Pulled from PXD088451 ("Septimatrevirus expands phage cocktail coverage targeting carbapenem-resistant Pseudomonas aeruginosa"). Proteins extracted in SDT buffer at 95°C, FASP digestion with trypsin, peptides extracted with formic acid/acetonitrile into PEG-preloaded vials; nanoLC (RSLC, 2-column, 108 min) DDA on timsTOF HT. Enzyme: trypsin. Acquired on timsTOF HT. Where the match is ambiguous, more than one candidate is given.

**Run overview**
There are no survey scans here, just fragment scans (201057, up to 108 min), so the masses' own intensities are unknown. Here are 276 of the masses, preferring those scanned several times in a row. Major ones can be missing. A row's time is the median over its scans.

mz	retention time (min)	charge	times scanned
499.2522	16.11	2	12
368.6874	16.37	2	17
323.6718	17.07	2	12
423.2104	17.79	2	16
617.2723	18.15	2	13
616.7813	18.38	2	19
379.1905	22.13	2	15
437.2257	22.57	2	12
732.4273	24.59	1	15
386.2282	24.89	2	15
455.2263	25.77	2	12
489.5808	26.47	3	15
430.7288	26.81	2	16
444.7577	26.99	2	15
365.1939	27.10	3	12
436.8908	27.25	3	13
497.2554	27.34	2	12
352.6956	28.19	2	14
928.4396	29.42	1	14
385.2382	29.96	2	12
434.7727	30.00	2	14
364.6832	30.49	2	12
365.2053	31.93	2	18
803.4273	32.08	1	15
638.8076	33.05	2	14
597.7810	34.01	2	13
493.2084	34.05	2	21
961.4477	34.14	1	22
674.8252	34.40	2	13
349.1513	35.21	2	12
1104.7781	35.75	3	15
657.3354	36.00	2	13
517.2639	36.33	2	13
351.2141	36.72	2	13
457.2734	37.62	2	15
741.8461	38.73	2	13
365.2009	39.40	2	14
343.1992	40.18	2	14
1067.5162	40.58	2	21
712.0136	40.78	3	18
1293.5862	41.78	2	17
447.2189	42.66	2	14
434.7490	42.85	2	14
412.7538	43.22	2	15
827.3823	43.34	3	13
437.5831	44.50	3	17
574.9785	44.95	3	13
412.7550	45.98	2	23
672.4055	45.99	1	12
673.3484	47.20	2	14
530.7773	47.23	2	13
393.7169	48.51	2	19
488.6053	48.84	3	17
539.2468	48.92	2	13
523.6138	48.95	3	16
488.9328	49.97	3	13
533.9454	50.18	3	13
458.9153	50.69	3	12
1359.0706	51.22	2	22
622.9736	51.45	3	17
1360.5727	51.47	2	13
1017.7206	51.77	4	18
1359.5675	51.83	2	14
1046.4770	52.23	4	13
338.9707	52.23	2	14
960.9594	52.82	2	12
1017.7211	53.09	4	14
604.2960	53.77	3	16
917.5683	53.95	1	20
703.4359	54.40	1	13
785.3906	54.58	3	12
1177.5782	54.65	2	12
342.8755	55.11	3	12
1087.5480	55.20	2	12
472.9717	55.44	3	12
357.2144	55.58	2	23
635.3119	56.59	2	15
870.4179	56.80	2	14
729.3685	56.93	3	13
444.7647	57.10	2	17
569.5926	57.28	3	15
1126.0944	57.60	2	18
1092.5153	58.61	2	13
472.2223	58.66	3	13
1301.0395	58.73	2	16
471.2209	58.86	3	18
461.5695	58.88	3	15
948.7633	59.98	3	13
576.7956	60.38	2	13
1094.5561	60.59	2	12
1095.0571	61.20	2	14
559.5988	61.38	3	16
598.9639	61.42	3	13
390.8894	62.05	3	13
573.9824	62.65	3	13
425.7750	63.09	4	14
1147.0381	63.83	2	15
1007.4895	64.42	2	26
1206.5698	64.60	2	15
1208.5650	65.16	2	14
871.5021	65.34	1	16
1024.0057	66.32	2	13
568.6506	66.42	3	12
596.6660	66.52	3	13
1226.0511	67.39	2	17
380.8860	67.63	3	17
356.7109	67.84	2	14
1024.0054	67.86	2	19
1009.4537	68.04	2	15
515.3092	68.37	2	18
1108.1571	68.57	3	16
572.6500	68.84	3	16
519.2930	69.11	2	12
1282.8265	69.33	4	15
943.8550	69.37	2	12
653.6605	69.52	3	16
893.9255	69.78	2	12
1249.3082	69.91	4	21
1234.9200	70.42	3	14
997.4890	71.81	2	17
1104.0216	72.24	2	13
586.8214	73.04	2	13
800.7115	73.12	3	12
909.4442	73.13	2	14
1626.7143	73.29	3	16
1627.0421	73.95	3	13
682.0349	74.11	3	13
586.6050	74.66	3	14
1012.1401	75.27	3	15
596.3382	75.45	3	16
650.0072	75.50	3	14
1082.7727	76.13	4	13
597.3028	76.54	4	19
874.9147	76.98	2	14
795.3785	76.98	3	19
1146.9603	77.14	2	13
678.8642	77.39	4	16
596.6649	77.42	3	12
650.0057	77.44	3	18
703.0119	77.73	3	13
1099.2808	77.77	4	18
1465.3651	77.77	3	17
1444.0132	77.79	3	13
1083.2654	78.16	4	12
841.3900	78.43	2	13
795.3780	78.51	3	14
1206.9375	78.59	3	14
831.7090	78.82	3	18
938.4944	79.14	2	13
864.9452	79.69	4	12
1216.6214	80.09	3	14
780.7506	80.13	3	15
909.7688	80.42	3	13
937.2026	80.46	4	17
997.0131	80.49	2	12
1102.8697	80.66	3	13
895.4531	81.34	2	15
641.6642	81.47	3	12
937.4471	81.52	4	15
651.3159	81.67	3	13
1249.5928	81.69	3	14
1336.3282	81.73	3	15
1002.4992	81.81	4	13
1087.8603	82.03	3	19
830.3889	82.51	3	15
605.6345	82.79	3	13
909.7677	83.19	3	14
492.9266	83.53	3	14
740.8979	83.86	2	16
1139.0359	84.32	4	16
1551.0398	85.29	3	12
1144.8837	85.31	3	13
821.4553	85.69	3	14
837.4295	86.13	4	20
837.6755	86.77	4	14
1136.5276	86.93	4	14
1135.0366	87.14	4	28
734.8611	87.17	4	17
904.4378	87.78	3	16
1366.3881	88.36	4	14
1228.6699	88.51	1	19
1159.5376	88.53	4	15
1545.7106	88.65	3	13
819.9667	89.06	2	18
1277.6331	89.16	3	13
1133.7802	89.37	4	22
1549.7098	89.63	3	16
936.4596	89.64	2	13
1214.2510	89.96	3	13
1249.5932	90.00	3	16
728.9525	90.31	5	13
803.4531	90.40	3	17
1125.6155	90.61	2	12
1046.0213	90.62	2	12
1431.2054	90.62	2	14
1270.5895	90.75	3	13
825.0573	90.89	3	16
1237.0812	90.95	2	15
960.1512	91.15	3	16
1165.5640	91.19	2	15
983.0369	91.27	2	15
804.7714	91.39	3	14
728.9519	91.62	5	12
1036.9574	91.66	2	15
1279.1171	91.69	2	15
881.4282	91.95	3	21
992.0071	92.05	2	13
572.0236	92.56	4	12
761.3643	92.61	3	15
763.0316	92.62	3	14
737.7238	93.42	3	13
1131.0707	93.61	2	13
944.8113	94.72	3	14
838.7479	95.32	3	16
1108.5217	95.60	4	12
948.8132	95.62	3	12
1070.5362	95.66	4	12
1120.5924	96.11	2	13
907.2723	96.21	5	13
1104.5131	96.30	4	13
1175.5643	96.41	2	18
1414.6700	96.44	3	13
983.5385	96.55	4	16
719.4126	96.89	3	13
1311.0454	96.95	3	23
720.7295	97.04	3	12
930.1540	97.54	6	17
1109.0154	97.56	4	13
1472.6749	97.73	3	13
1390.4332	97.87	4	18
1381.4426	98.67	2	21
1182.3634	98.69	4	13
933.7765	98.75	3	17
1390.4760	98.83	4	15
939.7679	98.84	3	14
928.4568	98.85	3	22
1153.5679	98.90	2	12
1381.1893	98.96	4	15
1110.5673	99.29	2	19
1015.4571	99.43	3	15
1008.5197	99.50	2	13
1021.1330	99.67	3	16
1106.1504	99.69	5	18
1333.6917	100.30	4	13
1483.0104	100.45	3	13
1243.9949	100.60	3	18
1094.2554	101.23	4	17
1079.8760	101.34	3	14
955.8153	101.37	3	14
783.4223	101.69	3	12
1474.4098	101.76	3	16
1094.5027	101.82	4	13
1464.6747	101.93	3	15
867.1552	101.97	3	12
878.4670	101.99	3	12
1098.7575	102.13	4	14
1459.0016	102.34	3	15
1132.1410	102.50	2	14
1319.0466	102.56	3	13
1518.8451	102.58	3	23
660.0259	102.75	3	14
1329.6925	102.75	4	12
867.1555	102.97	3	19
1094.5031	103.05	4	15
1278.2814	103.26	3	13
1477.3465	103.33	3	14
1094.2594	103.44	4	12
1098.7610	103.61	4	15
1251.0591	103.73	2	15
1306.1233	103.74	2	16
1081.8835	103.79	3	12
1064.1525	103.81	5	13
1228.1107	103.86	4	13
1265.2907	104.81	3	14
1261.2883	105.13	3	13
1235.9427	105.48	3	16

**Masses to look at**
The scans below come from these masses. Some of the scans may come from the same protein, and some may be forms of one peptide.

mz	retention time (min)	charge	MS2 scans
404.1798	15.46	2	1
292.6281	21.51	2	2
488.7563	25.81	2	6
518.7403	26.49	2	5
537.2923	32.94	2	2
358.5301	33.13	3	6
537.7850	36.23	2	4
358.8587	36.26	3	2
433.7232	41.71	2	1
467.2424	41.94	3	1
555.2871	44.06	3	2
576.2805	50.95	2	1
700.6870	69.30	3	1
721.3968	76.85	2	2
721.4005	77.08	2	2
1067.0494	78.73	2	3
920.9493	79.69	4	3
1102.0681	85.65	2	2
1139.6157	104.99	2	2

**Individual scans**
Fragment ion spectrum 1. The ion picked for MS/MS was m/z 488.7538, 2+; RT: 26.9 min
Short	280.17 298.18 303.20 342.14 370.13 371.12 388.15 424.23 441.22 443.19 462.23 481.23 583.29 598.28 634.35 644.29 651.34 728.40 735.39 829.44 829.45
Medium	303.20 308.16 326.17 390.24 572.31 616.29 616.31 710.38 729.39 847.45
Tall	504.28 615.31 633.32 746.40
Fragment matches:
y3 +GVK 303.20
y4 +S 390.24
y5 +N 504.28
y6 +E 633.32
y7 +L 746.40
y8 +T 847.45
y8++ 424.23
y6-H2O 615.31
y6-NH3 616.29
y6-H2O++ 308.16
y7-H2O 728.40
y7-NH3 729.39
y8-H2O 829.44
b3-H2O 326.17
First choice: ETLENSGVK
ID confidence: 99%

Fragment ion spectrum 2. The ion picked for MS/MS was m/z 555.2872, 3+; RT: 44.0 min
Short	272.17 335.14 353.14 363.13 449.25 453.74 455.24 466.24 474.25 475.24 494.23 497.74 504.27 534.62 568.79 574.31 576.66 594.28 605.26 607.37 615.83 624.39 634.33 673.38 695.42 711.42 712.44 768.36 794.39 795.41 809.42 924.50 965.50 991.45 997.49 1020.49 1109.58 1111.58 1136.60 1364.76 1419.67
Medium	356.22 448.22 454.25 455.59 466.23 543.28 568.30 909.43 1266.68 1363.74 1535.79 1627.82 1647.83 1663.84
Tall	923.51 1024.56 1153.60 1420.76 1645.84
Fragment matches:
y2 +PR 272.17
y5 +PVR 624.39
y6 +S 711.42
y6++ 356.22
y8 +PD 923.51
y9 +T 1024.56
y10 +E 1153.60
y11 +I 1266.68
y12 +P 1363.74
y13 +G 1420.76
y13+++ 474.25
y14 +D 1535.79
y5-NH3 607.37
y7-NH3 809.42
y8-NH3++ 453.74
y9-NH3++ 504.27
y10-H2O++ 568.30
y10-NH3++ 568.79
b5-NH3 494.23
prec 1663.84
First choice: QDGPIETPDSPVRPR
ID confidence: 99%

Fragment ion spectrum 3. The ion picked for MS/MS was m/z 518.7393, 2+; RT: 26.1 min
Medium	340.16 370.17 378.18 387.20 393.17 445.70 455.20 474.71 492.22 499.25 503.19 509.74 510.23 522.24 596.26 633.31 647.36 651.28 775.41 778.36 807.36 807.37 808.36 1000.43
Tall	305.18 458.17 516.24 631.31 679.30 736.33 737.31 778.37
Fragment matches:
y3 +PDR 387.20
y4 +E 516.24
y5 +Y 679.30
y5++ 340.16
y6 +G 736.33
y7 +A 807.36
y3-NH3 370.17
y8-H2O++ 445.70
y9-NH3++ 474.71
prec-H2O++ 509.74
prec-NH3++ 510.23
First choice: AGTAGYEPDR
ID confidence: 99%

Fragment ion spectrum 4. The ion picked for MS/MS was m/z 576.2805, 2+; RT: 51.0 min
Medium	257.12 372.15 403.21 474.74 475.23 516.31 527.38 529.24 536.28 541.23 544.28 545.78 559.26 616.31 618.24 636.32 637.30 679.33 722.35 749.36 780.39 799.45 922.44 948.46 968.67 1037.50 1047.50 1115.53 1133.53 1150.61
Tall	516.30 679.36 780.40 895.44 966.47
Fragment matches:
y3 +MPR 403.21
y4 +L 516.30
y5 +Y 679.36
y6 +T 780.40
y7 +D 895.44
y8 +A 966.47
y9 +A 1037.50
b3 +NAA 257.12
b4 +D 372.15
y8-H2O 948.46
y8-H2O++ 474.74
y8-NH3++ 475.23
b6-H2O 618.24
First choice: NAADTYLMPR
ID confidence: 99%

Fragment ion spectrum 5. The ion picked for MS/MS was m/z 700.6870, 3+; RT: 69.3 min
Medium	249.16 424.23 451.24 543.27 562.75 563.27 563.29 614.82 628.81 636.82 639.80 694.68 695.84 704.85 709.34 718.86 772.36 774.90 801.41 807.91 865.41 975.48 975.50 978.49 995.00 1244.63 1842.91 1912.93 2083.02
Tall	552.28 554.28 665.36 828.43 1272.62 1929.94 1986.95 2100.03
Fragment matches:
y3 +NYK 424.23
y5 +GA 552.28
y6 +L 665.36
y7 +Y 828.43
y8 +F 975.50
y14++ 807.91
y15++ +D 865.41
y16 +L 1842.91
y17 +S 1929.94
y18 +G 1986.95
b11++ 563.27
b12 +F 1272.62
b12++ 636.82
b14++ +YL 774.90
y17-NH3 1912.93
b11-H2O++ 554.28
b13-H2O++ 709.34
a12 1244.63
prec-H2O+++ 694.68
prec 2100.03
First choice: LGSLDLHSSSQFYLGANYK
ID confidence: 99%

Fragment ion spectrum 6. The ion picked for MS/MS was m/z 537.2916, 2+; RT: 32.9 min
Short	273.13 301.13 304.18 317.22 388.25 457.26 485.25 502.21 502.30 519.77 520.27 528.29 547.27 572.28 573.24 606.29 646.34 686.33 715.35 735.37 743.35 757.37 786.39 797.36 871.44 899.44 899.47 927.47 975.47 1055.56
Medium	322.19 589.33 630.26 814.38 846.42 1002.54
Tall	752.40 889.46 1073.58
Fragment matches:
y3 +GLK 317.22
y4 +A 388.25
y5 +N 502.30
y6 +S 589.33
y7 +Y 752.40
y8 +H 889.46
y9 +I 1002.54
b3 +AIH 322.19
b4 +Y 485.25
b5 +S 572.28
b6 +N 686.33
b7 +A 757.37
b8 +G 814.38
b9 +L 927.47
y7-NH3 735.37
y8-H2O 871.44
b3-H2O 304.18
b8-NH3 797.36
a8 786.39
a9 899.47
prec-H2O++ 528.29
prec 1073.58
int HY-CO 273.13
int HY 301.13
int HYSN 502.21
First choice: AIHYSNAGLK
ID confidence: 98%
Looks chimeric with: VEAEVEAEAK [z=2] - y5 547.27, y6 646.34, y8 846.42, y9 975.47

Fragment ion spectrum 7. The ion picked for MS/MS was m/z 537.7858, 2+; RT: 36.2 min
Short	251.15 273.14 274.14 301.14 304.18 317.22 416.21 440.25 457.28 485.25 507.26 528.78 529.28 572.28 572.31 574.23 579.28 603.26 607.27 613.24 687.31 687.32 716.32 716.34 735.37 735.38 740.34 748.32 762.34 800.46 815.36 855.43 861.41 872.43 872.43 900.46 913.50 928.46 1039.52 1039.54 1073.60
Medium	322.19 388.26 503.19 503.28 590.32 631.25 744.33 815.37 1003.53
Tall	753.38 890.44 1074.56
Compared with scan 6, the neutral mass is about 0.99 Da heavier. Recurring here: that scan's b3, b4, b5, y3 and y4. Moved by the same mass: that scan's b6 to 687.31, b8 to 815.37, b9 to 928.46, y5 to 503.28, y6 to 590.32.
Fragment matches:
y3 +GLK 317.22
y4 +A 388.26
y5 +N(+0.98) 503.28
y6 +S 590.32
y7 +Y 753.38
y8 +H 890.44
y9 +I 1003.53
b3 +AIH 322.19
b4 +Y 485.25
b5 +S 572.28
b6 +N(+0.98) 687.31
b8 +AG 815.37
b9 +L 928.46
y6-H2O 572.31
y7-H2O 735.37
y8-H2O 872.43
b3-H2O 304.18
b7-H2O 740.34
a9 900.46
prec-H2O++ 528.78
prec 1074.56
int IH 251.15
int HYSN(+0.98) 503.19
First choice: AIHYSN(+0.98)AGLK
ID confidence: 99%

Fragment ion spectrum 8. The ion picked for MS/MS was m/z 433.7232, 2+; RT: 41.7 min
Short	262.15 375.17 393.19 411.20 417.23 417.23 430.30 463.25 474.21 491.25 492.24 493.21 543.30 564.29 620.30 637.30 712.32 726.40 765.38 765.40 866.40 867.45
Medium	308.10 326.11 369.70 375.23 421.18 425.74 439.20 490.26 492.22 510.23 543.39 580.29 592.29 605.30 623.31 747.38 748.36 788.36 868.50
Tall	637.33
Fragment matches:
y2 +SR 262.15
y3 +L 375.23
y4 +D 490.26
y5 +F 637.33
y6 +Q 765.38
b5 605.30
y5-NH3 620.30
y6-H2O 747.38
y6-NH3 748.36
First choice: TQFDLSR
ID confidence: 98%

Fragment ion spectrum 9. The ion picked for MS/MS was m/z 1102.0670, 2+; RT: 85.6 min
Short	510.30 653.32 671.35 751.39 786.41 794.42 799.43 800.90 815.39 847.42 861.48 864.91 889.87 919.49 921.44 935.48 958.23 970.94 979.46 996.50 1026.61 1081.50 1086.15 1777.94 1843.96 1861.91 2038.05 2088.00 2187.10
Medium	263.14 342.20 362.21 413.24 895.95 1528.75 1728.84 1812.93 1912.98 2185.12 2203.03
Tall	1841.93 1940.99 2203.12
Fragment matches:
y2 +PF 263.14
y3 +V 362.21
y15++ 847.42
y16++ +P 895.95
y17 +A 1861.91
b3 +LVE 342.20
b4 +A 413.24
b5 +P 510.30
b10 1081.50
b16 1728.84
b16++ 864.91
b17 +L 1841.93
b18 +V 1940.99
b19 +P 2038.05
b12-NH3++ 653.32
prec 2203.12
First choice: LVEAPPSEEEKLEGYGLVPF
ID confidence: 90%

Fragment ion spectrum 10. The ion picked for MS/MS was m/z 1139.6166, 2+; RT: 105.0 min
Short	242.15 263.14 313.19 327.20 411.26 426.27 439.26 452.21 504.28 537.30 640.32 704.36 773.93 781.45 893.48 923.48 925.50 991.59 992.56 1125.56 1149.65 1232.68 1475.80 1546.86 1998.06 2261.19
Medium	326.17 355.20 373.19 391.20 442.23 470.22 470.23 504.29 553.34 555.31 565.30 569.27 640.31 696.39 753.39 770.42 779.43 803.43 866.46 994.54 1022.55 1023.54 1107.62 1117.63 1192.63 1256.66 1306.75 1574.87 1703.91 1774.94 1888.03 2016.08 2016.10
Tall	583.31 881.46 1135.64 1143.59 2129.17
Fragment matches:
y2 +LM 263.14
y3 +Q 391.20
y4 +L 504.28
y6 +EA 704.36
y7 +V 803.43
y10 +PGW 1143.59
y11 +I 1256.66
b4 355.20
b5 +D 470.23
b6 +L 583.31
b8 +PV 779.43
b9 +S 866.46
b10 +G 923.48
b11 +V 1022.55
b12 +I 1135.64
b13 +P 1232.68
b15 +GW 1475.80
b16 +V 1574.87
b17 +E 1703.91
b18 +A 1774.94
b19 +L 1888.03
b20 +Q 2016.08
b21 +L 2129.17
y3-H2O 373.19
b5-H2O 452.21
b6-H2O 565.30
b12-H2O 1117.63
b20-H2O 1998.06
a4 327.20
a5 442.23
a6 555.31
a16 1546.86
int LQ 242.15
int ALQ 313.19
int PID 326.17
int ALQL 426.27
int PIDL 439.26
int PVSGVI 553.34
int PGWVEA 640.31
First choice: GSPIDLPVSGVIPGWVEALQLM
ID confidence: 99%

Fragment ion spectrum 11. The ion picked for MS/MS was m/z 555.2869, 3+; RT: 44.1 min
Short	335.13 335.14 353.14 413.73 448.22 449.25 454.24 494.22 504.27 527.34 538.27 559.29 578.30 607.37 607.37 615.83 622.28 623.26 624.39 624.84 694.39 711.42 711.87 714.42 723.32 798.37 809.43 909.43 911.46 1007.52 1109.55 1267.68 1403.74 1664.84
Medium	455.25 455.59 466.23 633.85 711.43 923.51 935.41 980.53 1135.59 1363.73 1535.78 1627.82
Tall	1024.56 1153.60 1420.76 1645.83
The same precursor as scan 2 and at about the same time. Recurring here: scan 2's y5, y6, y8, y9, y10, y12, y13 and y14.
Fragment matches:
y5 624.39
y6 +S 711.43
y7++ +D 413.73
y8 +P 923.51
y9 +T 1024.56
y10 +E 1153.60
y11++ +I 633.85
y12 +P 1363.73
y12+++ 455.25
y13 +G 1420.76
y14 +D 1535.78
y5-NH3 607.37
y6-NH3 694.39
y7-NH3 809.43
y9-NH3 1007.52
y9-NH3++ 504.27
y10-H2O 1135.59
y11-H2O++ 624.84
y13-NH3 1403.74
b5-NH3 494.22
b6-H2O 622.28
b6-NH3 623.26
b9-H2O 935.41
y12+++ iso1 455.59
First choice: QDGPIETPDSPVRPR
ID confidence: 99%

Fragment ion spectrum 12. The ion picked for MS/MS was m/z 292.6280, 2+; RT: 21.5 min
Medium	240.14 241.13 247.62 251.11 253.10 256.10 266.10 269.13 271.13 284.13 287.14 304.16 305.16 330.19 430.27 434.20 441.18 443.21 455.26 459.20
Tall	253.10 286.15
Fragment matches: -
First choice: not identified

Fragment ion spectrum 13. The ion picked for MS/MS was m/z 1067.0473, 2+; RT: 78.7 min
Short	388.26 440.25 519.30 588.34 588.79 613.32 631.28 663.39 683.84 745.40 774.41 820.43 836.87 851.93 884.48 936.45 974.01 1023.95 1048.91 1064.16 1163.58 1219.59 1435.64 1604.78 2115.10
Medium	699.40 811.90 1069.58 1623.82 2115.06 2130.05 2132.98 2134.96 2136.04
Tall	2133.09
Fragment matches:
y3 +IQK 388.26
y4 +M 519.30
y7 +TAE 820.43
y11 1219.59
y15 1604.78
y19++ 974.01
b8 699.40
b5-H2O 440.25
prec 2133.09
First choice: VSASIAGLSQGVQDTAEMIQK
ID confidence: 90%

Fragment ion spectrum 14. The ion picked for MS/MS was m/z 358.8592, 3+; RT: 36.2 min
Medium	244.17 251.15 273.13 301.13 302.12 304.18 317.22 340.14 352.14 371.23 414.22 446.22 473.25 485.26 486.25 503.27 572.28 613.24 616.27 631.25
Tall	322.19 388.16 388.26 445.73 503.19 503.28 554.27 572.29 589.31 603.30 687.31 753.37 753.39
The same neutral mass as scan 7, at another charge and at about the same time. The peaks in common include that scan's b3, b4, b5, b6, y3, y4, y5 and y7.
Fragment matches:
y3 +GLK 317.22
y4 +A 388.26
y5 +N(+0.98) 503.28
y7 +YS 753.37
y8++ +H 445.73
b3 +AIH 322.19
b4 +Y 485.26
b5 +S 572.28
b6 +N(+0.98) 687.31
y4-NH3 371.23
y5-NH3 486.25
y6-H2O 572.29
b3-H2O 304.18
b5-H2O 554.27
int IH 251.15
int HYS 388.16
int HYSN(+0.98) 503.19
First choice: AIHYSN(+0.98)AGLK
ID confidence: 99%

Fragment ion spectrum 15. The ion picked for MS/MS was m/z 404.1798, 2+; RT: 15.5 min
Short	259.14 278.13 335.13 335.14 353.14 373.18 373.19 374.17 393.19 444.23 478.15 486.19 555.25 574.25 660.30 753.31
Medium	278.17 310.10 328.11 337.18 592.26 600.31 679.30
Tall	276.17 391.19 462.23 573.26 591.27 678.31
Fragment matches:
y2 +TR 276.17
y3 +D 391.19
y4 +A 462.23
y5 +E 591.27
y6 +S 678.31
y2-NH3 259.14
y3-H2O 373.18
y4-H2O 444.23
y5-H2O 573.26
y5-NH3 574.25
y6-H2O 660.30
b3-H2O 328.11
First choice: ESEADTR
ID confidence: 99%

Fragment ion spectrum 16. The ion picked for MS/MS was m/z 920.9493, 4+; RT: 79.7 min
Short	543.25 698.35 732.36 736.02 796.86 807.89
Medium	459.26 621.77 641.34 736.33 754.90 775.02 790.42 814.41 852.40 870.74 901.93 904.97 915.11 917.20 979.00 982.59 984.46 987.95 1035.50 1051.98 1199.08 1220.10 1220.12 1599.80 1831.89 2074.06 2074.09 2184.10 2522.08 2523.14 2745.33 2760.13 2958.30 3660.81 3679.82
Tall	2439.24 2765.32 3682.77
Fragment matches:
y12++ 698.35
y13++ +I 754.90
y14++ +A 790.42
y16++ +TQ 904.97
y19 +IDF 2184.10
y22 +PGT 2439.24
y22++ 1220.12
b8 984.46
b10++ +EE 621.77
b7-H2O 852.40
b14-H2O++ 796.86
First choice: YHVQNLDNEEPGTIDFTQAIPDDSYFKPSALR
ID confidence: 60%

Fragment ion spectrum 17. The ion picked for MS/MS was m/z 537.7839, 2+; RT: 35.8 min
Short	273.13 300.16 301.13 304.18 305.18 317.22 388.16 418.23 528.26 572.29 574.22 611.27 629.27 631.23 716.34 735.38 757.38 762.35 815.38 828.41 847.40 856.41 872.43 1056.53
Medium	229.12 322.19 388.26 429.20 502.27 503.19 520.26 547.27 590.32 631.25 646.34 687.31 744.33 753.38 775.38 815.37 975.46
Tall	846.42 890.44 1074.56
The same neutral mass as scan 14, in a different charge state and at about the same time. Shared peaks include scan 14's b3, b5, b6, y3, y4 and y7.
Fragment matches:
y3 +GLK 317.22
y4 +A 388.26
y6 +SN(+0.98) 590.32
y7 +Y 753.38
y8 +H 890.44
y9++ +I 502.27
b3 +AIH 322.19
b5 +YS 572.29
b6 +N(+0.98) 687.31
b8 +AG 815.37
y7-H2O 735.38
y8-H2O 872.43
b3-H2O 304.18
prec 1074.56
int HY-CO 273.13
int HY 301.13
int HYS 388.16
int HYSN(+0.98) 503.19
First choice: AIHYSN(+0.98)AGLK
ID confidence: 99%

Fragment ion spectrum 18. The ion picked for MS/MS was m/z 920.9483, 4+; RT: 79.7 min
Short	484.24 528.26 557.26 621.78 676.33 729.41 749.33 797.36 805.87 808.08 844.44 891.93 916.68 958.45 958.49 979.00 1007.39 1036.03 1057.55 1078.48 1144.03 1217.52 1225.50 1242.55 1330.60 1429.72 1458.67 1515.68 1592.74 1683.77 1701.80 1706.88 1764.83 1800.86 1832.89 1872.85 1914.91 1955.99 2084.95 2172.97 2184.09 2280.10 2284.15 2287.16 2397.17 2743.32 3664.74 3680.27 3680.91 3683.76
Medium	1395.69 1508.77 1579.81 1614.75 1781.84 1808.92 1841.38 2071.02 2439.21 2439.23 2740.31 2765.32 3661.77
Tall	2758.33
Fragment matches:
y12 1395.69
y13 +I 1508.77
y14 +A 1579.81
y16 +TQ 1808.92
y17 +F 1955.99
y18 +D 2071.02
y19 +I 2184.09
y22 +PGT 2439.23
b4 528.26
b9++ 557.26
b10 +E 1242.55
b10++ 621.78
b13++ +PGT 749.33
b14++ +I 805.87
b16 +DF 1872.85
b19 +TQA 2172.97
b10-NH3 1225.50
b14-H2O 1592.74
b14-NH3++ 797.36
b18-NH3 2084.95
b19-NH3++ 1078.48
prec-NH3++++ 916.68
int PGTID 484.24
First choice: YHVQNLDNEEPGTIDFTQAIPDDSYFKPSALR
ID confidence: 90%

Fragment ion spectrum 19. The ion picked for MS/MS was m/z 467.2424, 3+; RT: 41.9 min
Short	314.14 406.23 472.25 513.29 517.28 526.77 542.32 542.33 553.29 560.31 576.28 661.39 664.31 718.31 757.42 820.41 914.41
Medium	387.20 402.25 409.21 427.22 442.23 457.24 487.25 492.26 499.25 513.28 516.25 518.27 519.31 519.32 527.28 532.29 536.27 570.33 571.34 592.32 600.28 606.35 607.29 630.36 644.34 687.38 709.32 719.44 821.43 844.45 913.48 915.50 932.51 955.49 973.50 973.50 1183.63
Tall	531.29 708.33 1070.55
Fragment matches:
y3 +PDR 387.20
y4 +E 516.25
y5 +K 644.34
y6 +I 757.42
y7 +S 844.45
y8 +E 973.50
y8++ 487.25
y9 +P 1070.55
y10 +L 1183.63
y10++ 592.32
b4 427.22
y8-H2O 955.49
y9-H2O++ 526.77
b4-H2O 409.21
int PES 314.14
y9-H2O++ iso1 527.28
First choice: SELPESIKEPDR
ID confidence: 99%

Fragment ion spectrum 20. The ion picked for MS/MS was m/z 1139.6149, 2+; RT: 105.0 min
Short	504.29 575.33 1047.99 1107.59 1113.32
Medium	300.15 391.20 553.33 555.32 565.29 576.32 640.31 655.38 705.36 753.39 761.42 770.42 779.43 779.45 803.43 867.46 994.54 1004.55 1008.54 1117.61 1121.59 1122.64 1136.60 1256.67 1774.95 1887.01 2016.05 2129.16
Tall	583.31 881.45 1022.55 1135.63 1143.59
The same precursor as scan 10 and at about the same time. Shared peaks include scan 10's b18, b20, b21, y3, y4, y7, y10 and y11.
Fragment matches:
y3 +QLM 391.20
y4 +L 504.29
y7 +VEA 803.43
y10 +PGW 1143.59
y11 +I 1256.67
b6 583.31
b8 +PV 779.43
b11 +SGV 1022.55
b12 +I 1135.63
b18 1774.95
b20 +LQ 2016.05
b21 +L 2129.16
b6-H2O 565.29
b8-H2O 761.42
b11-H2O 1004.55
b12-H2O 1117.61
a6 555.32
int VEA 300.15
int PVSGVI 553.33
int PGWVEA 640.31
First choice: GSPIDLPVSGVIPGWVEALQLM
ID confidence: 90%

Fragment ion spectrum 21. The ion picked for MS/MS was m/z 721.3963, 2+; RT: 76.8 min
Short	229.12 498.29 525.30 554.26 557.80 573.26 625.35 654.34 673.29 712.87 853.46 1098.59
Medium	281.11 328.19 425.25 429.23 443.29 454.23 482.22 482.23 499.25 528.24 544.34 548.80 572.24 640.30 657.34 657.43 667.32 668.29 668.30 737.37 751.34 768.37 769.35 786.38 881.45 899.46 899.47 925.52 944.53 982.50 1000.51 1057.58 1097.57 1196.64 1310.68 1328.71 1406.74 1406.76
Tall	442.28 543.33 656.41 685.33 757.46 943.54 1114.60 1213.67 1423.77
Fragment matches:
y4 442.28
y5 +T 543.33
y6 +I 656.41
y7 +T 757.46
y8 +W 943.54
y9 +N 1057.58
y10 +G 1114.60
y10++ 557.80
y11 +V 1213.67
y12 +D 1328.71
b2 +ID 229.12
b3 +V 328.19
b5 +GN 499.25
b6 +W 685.33
b7 +T 786.38
b8 +I 899.46
b9 +T 1000.51
b10 +P 1097.57
y4-NH3 425.25
y8-H2O 925.52
y10-H2O++ 548.80
y11-NH3 1196.64
y12-H2O 1310.68
b5-NH3 482.22
b6-H2O 667.32
b6-NH3 668.30
b7-H2O 768.37
b7-NH3 769.35
b8-H2O 881.45
b9-H2O 982.50
First choice: IDVGNWTITPGIR
ID confidence: 99%

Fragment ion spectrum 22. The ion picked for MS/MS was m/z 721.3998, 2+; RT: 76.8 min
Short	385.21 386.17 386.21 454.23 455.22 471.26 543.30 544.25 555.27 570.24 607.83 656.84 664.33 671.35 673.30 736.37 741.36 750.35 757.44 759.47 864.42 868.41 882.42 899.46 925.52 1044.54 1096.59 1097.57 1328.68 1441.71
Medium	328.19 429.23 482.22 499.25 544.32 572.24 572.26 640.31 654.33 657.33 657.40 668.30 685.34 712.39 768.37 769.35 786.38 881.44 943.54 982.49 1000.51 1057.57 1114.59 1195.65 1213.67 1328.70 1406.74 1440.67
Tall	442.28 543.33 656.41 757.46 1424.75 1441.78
Same precursor as scan 21 and at about the same time. Shared peaks include scan 21's y5, y6, y7, y8, y9, y10, y11 and y12.
Fragment matches:
y4 442.28
y5 +T 543.33
y6 +I 656.41
y7 +T 757.46
y8 +W 943.54
y9 +N 1057.57
y10 +G 1114.59
y11 +V 1213.67
y12 +D 1328.70
b3 +IDV 328.19
b4 +G 385.21
b5 +N 499.25
b6 +W 685.34
b7 +T 786.38
b8 +I 899.46
b9 +T 1000.51
b10 +P 1097.57
y8-H2O 925.52
y10-H2O 1096.59
y11-H2O 1195.65
b5-NH3 482.22
b6-NH3 668.30
b7-H2O 768.37
b7-NH3 769.35
b8-H2O 881.44
b9-H2O 982.49
a5 471.26
prec-H2O++ 712.39
prec 1441.78
int DVGN 386.17
First choice: IDVGNWTITPGIR
ID confidence: 99%

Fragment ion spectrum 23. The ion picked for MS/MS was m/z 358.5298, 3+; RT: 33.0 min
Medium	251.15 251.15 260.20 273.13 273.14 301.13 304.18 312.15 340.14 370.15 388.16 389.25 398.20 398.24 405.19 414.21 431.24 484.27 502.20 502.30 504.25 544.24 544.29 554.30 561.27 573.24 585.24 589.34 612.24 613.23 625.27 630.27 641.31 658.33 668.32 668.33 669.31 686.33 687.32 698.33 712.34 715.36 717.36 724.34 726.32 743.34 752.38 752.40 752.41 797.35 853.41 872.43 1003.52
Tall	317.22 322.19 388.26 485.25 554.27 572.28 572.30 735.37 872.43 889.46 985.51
The same neutral mass as scan 6, in a different charge state and at about the same time. The peaks in common include that scan's b5, b6, y3, y4, y5, y6, y7 and y8.
Fragment matches:
y2 +LK 260.20
y3 +G 317.22
y4 +A 388.26
y5 +N 502.30
y6 +S 589.34
y7 +Y 752.40
y8 +H 889.46
b3 +AIH 322.19
b4 +Y 485.25
b5 +S 572.28
b6 +N 686.33
y6-NH3 572.30
y7-NH3 735.37
y8-NH3 872.43
y9-NH3 985.51
b3-H2O 304.18
b5-H2O 554.27
b6-H2O 668.32
b6-NH3 669.31
b8-NH3 797.35
a5 544.29
a6 658.33
int IH 251.15
int HY-CO 273.13
int HY 301.13
int HYS 388.16
int IHY 414.21
int HYSN 502.20
First choice: AIHYSNAGLK
ID confidence: 98%

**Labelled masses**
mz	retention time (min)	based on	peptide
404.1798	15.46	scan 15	ESEADTR
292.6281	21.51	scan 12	unlabelled
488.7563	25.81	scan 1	ETLENSGVK
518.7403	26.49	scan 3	AGTAGYEPDR
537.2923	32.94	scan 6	AIHYSNAGLK
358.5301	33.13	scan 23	AIHYSNAGLK
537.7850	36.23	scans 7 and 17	AIHYSN(+0.98)AGLK
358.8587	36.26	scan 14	AIHYSN(+0.98)AGLK
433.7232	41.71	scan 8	TQFDLSR
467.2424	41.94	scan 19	SELPESIKEPDR
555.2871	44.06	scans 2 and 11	QDGPIETPDSPVRPR
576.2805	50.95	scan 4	NAADTYLMPR
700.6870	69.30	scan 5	LGSLDLHSSSQFYLGANYK
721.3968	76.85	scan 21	IDVGNWTITPGIR
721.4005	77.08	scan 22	IDVGNWTITPGIR
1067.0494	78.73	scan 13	VSASIAGLSQGVQDTAEMIQK
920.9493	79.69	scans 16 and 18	YHVQNLDNEEPGTIDFTQAIPDDSYFKPSALR
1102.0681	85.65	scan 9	LVEAPPSEEEKLEGYGLVPF
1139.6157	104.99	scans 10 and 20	GSPIDLPVSGVIPGWVEALQLM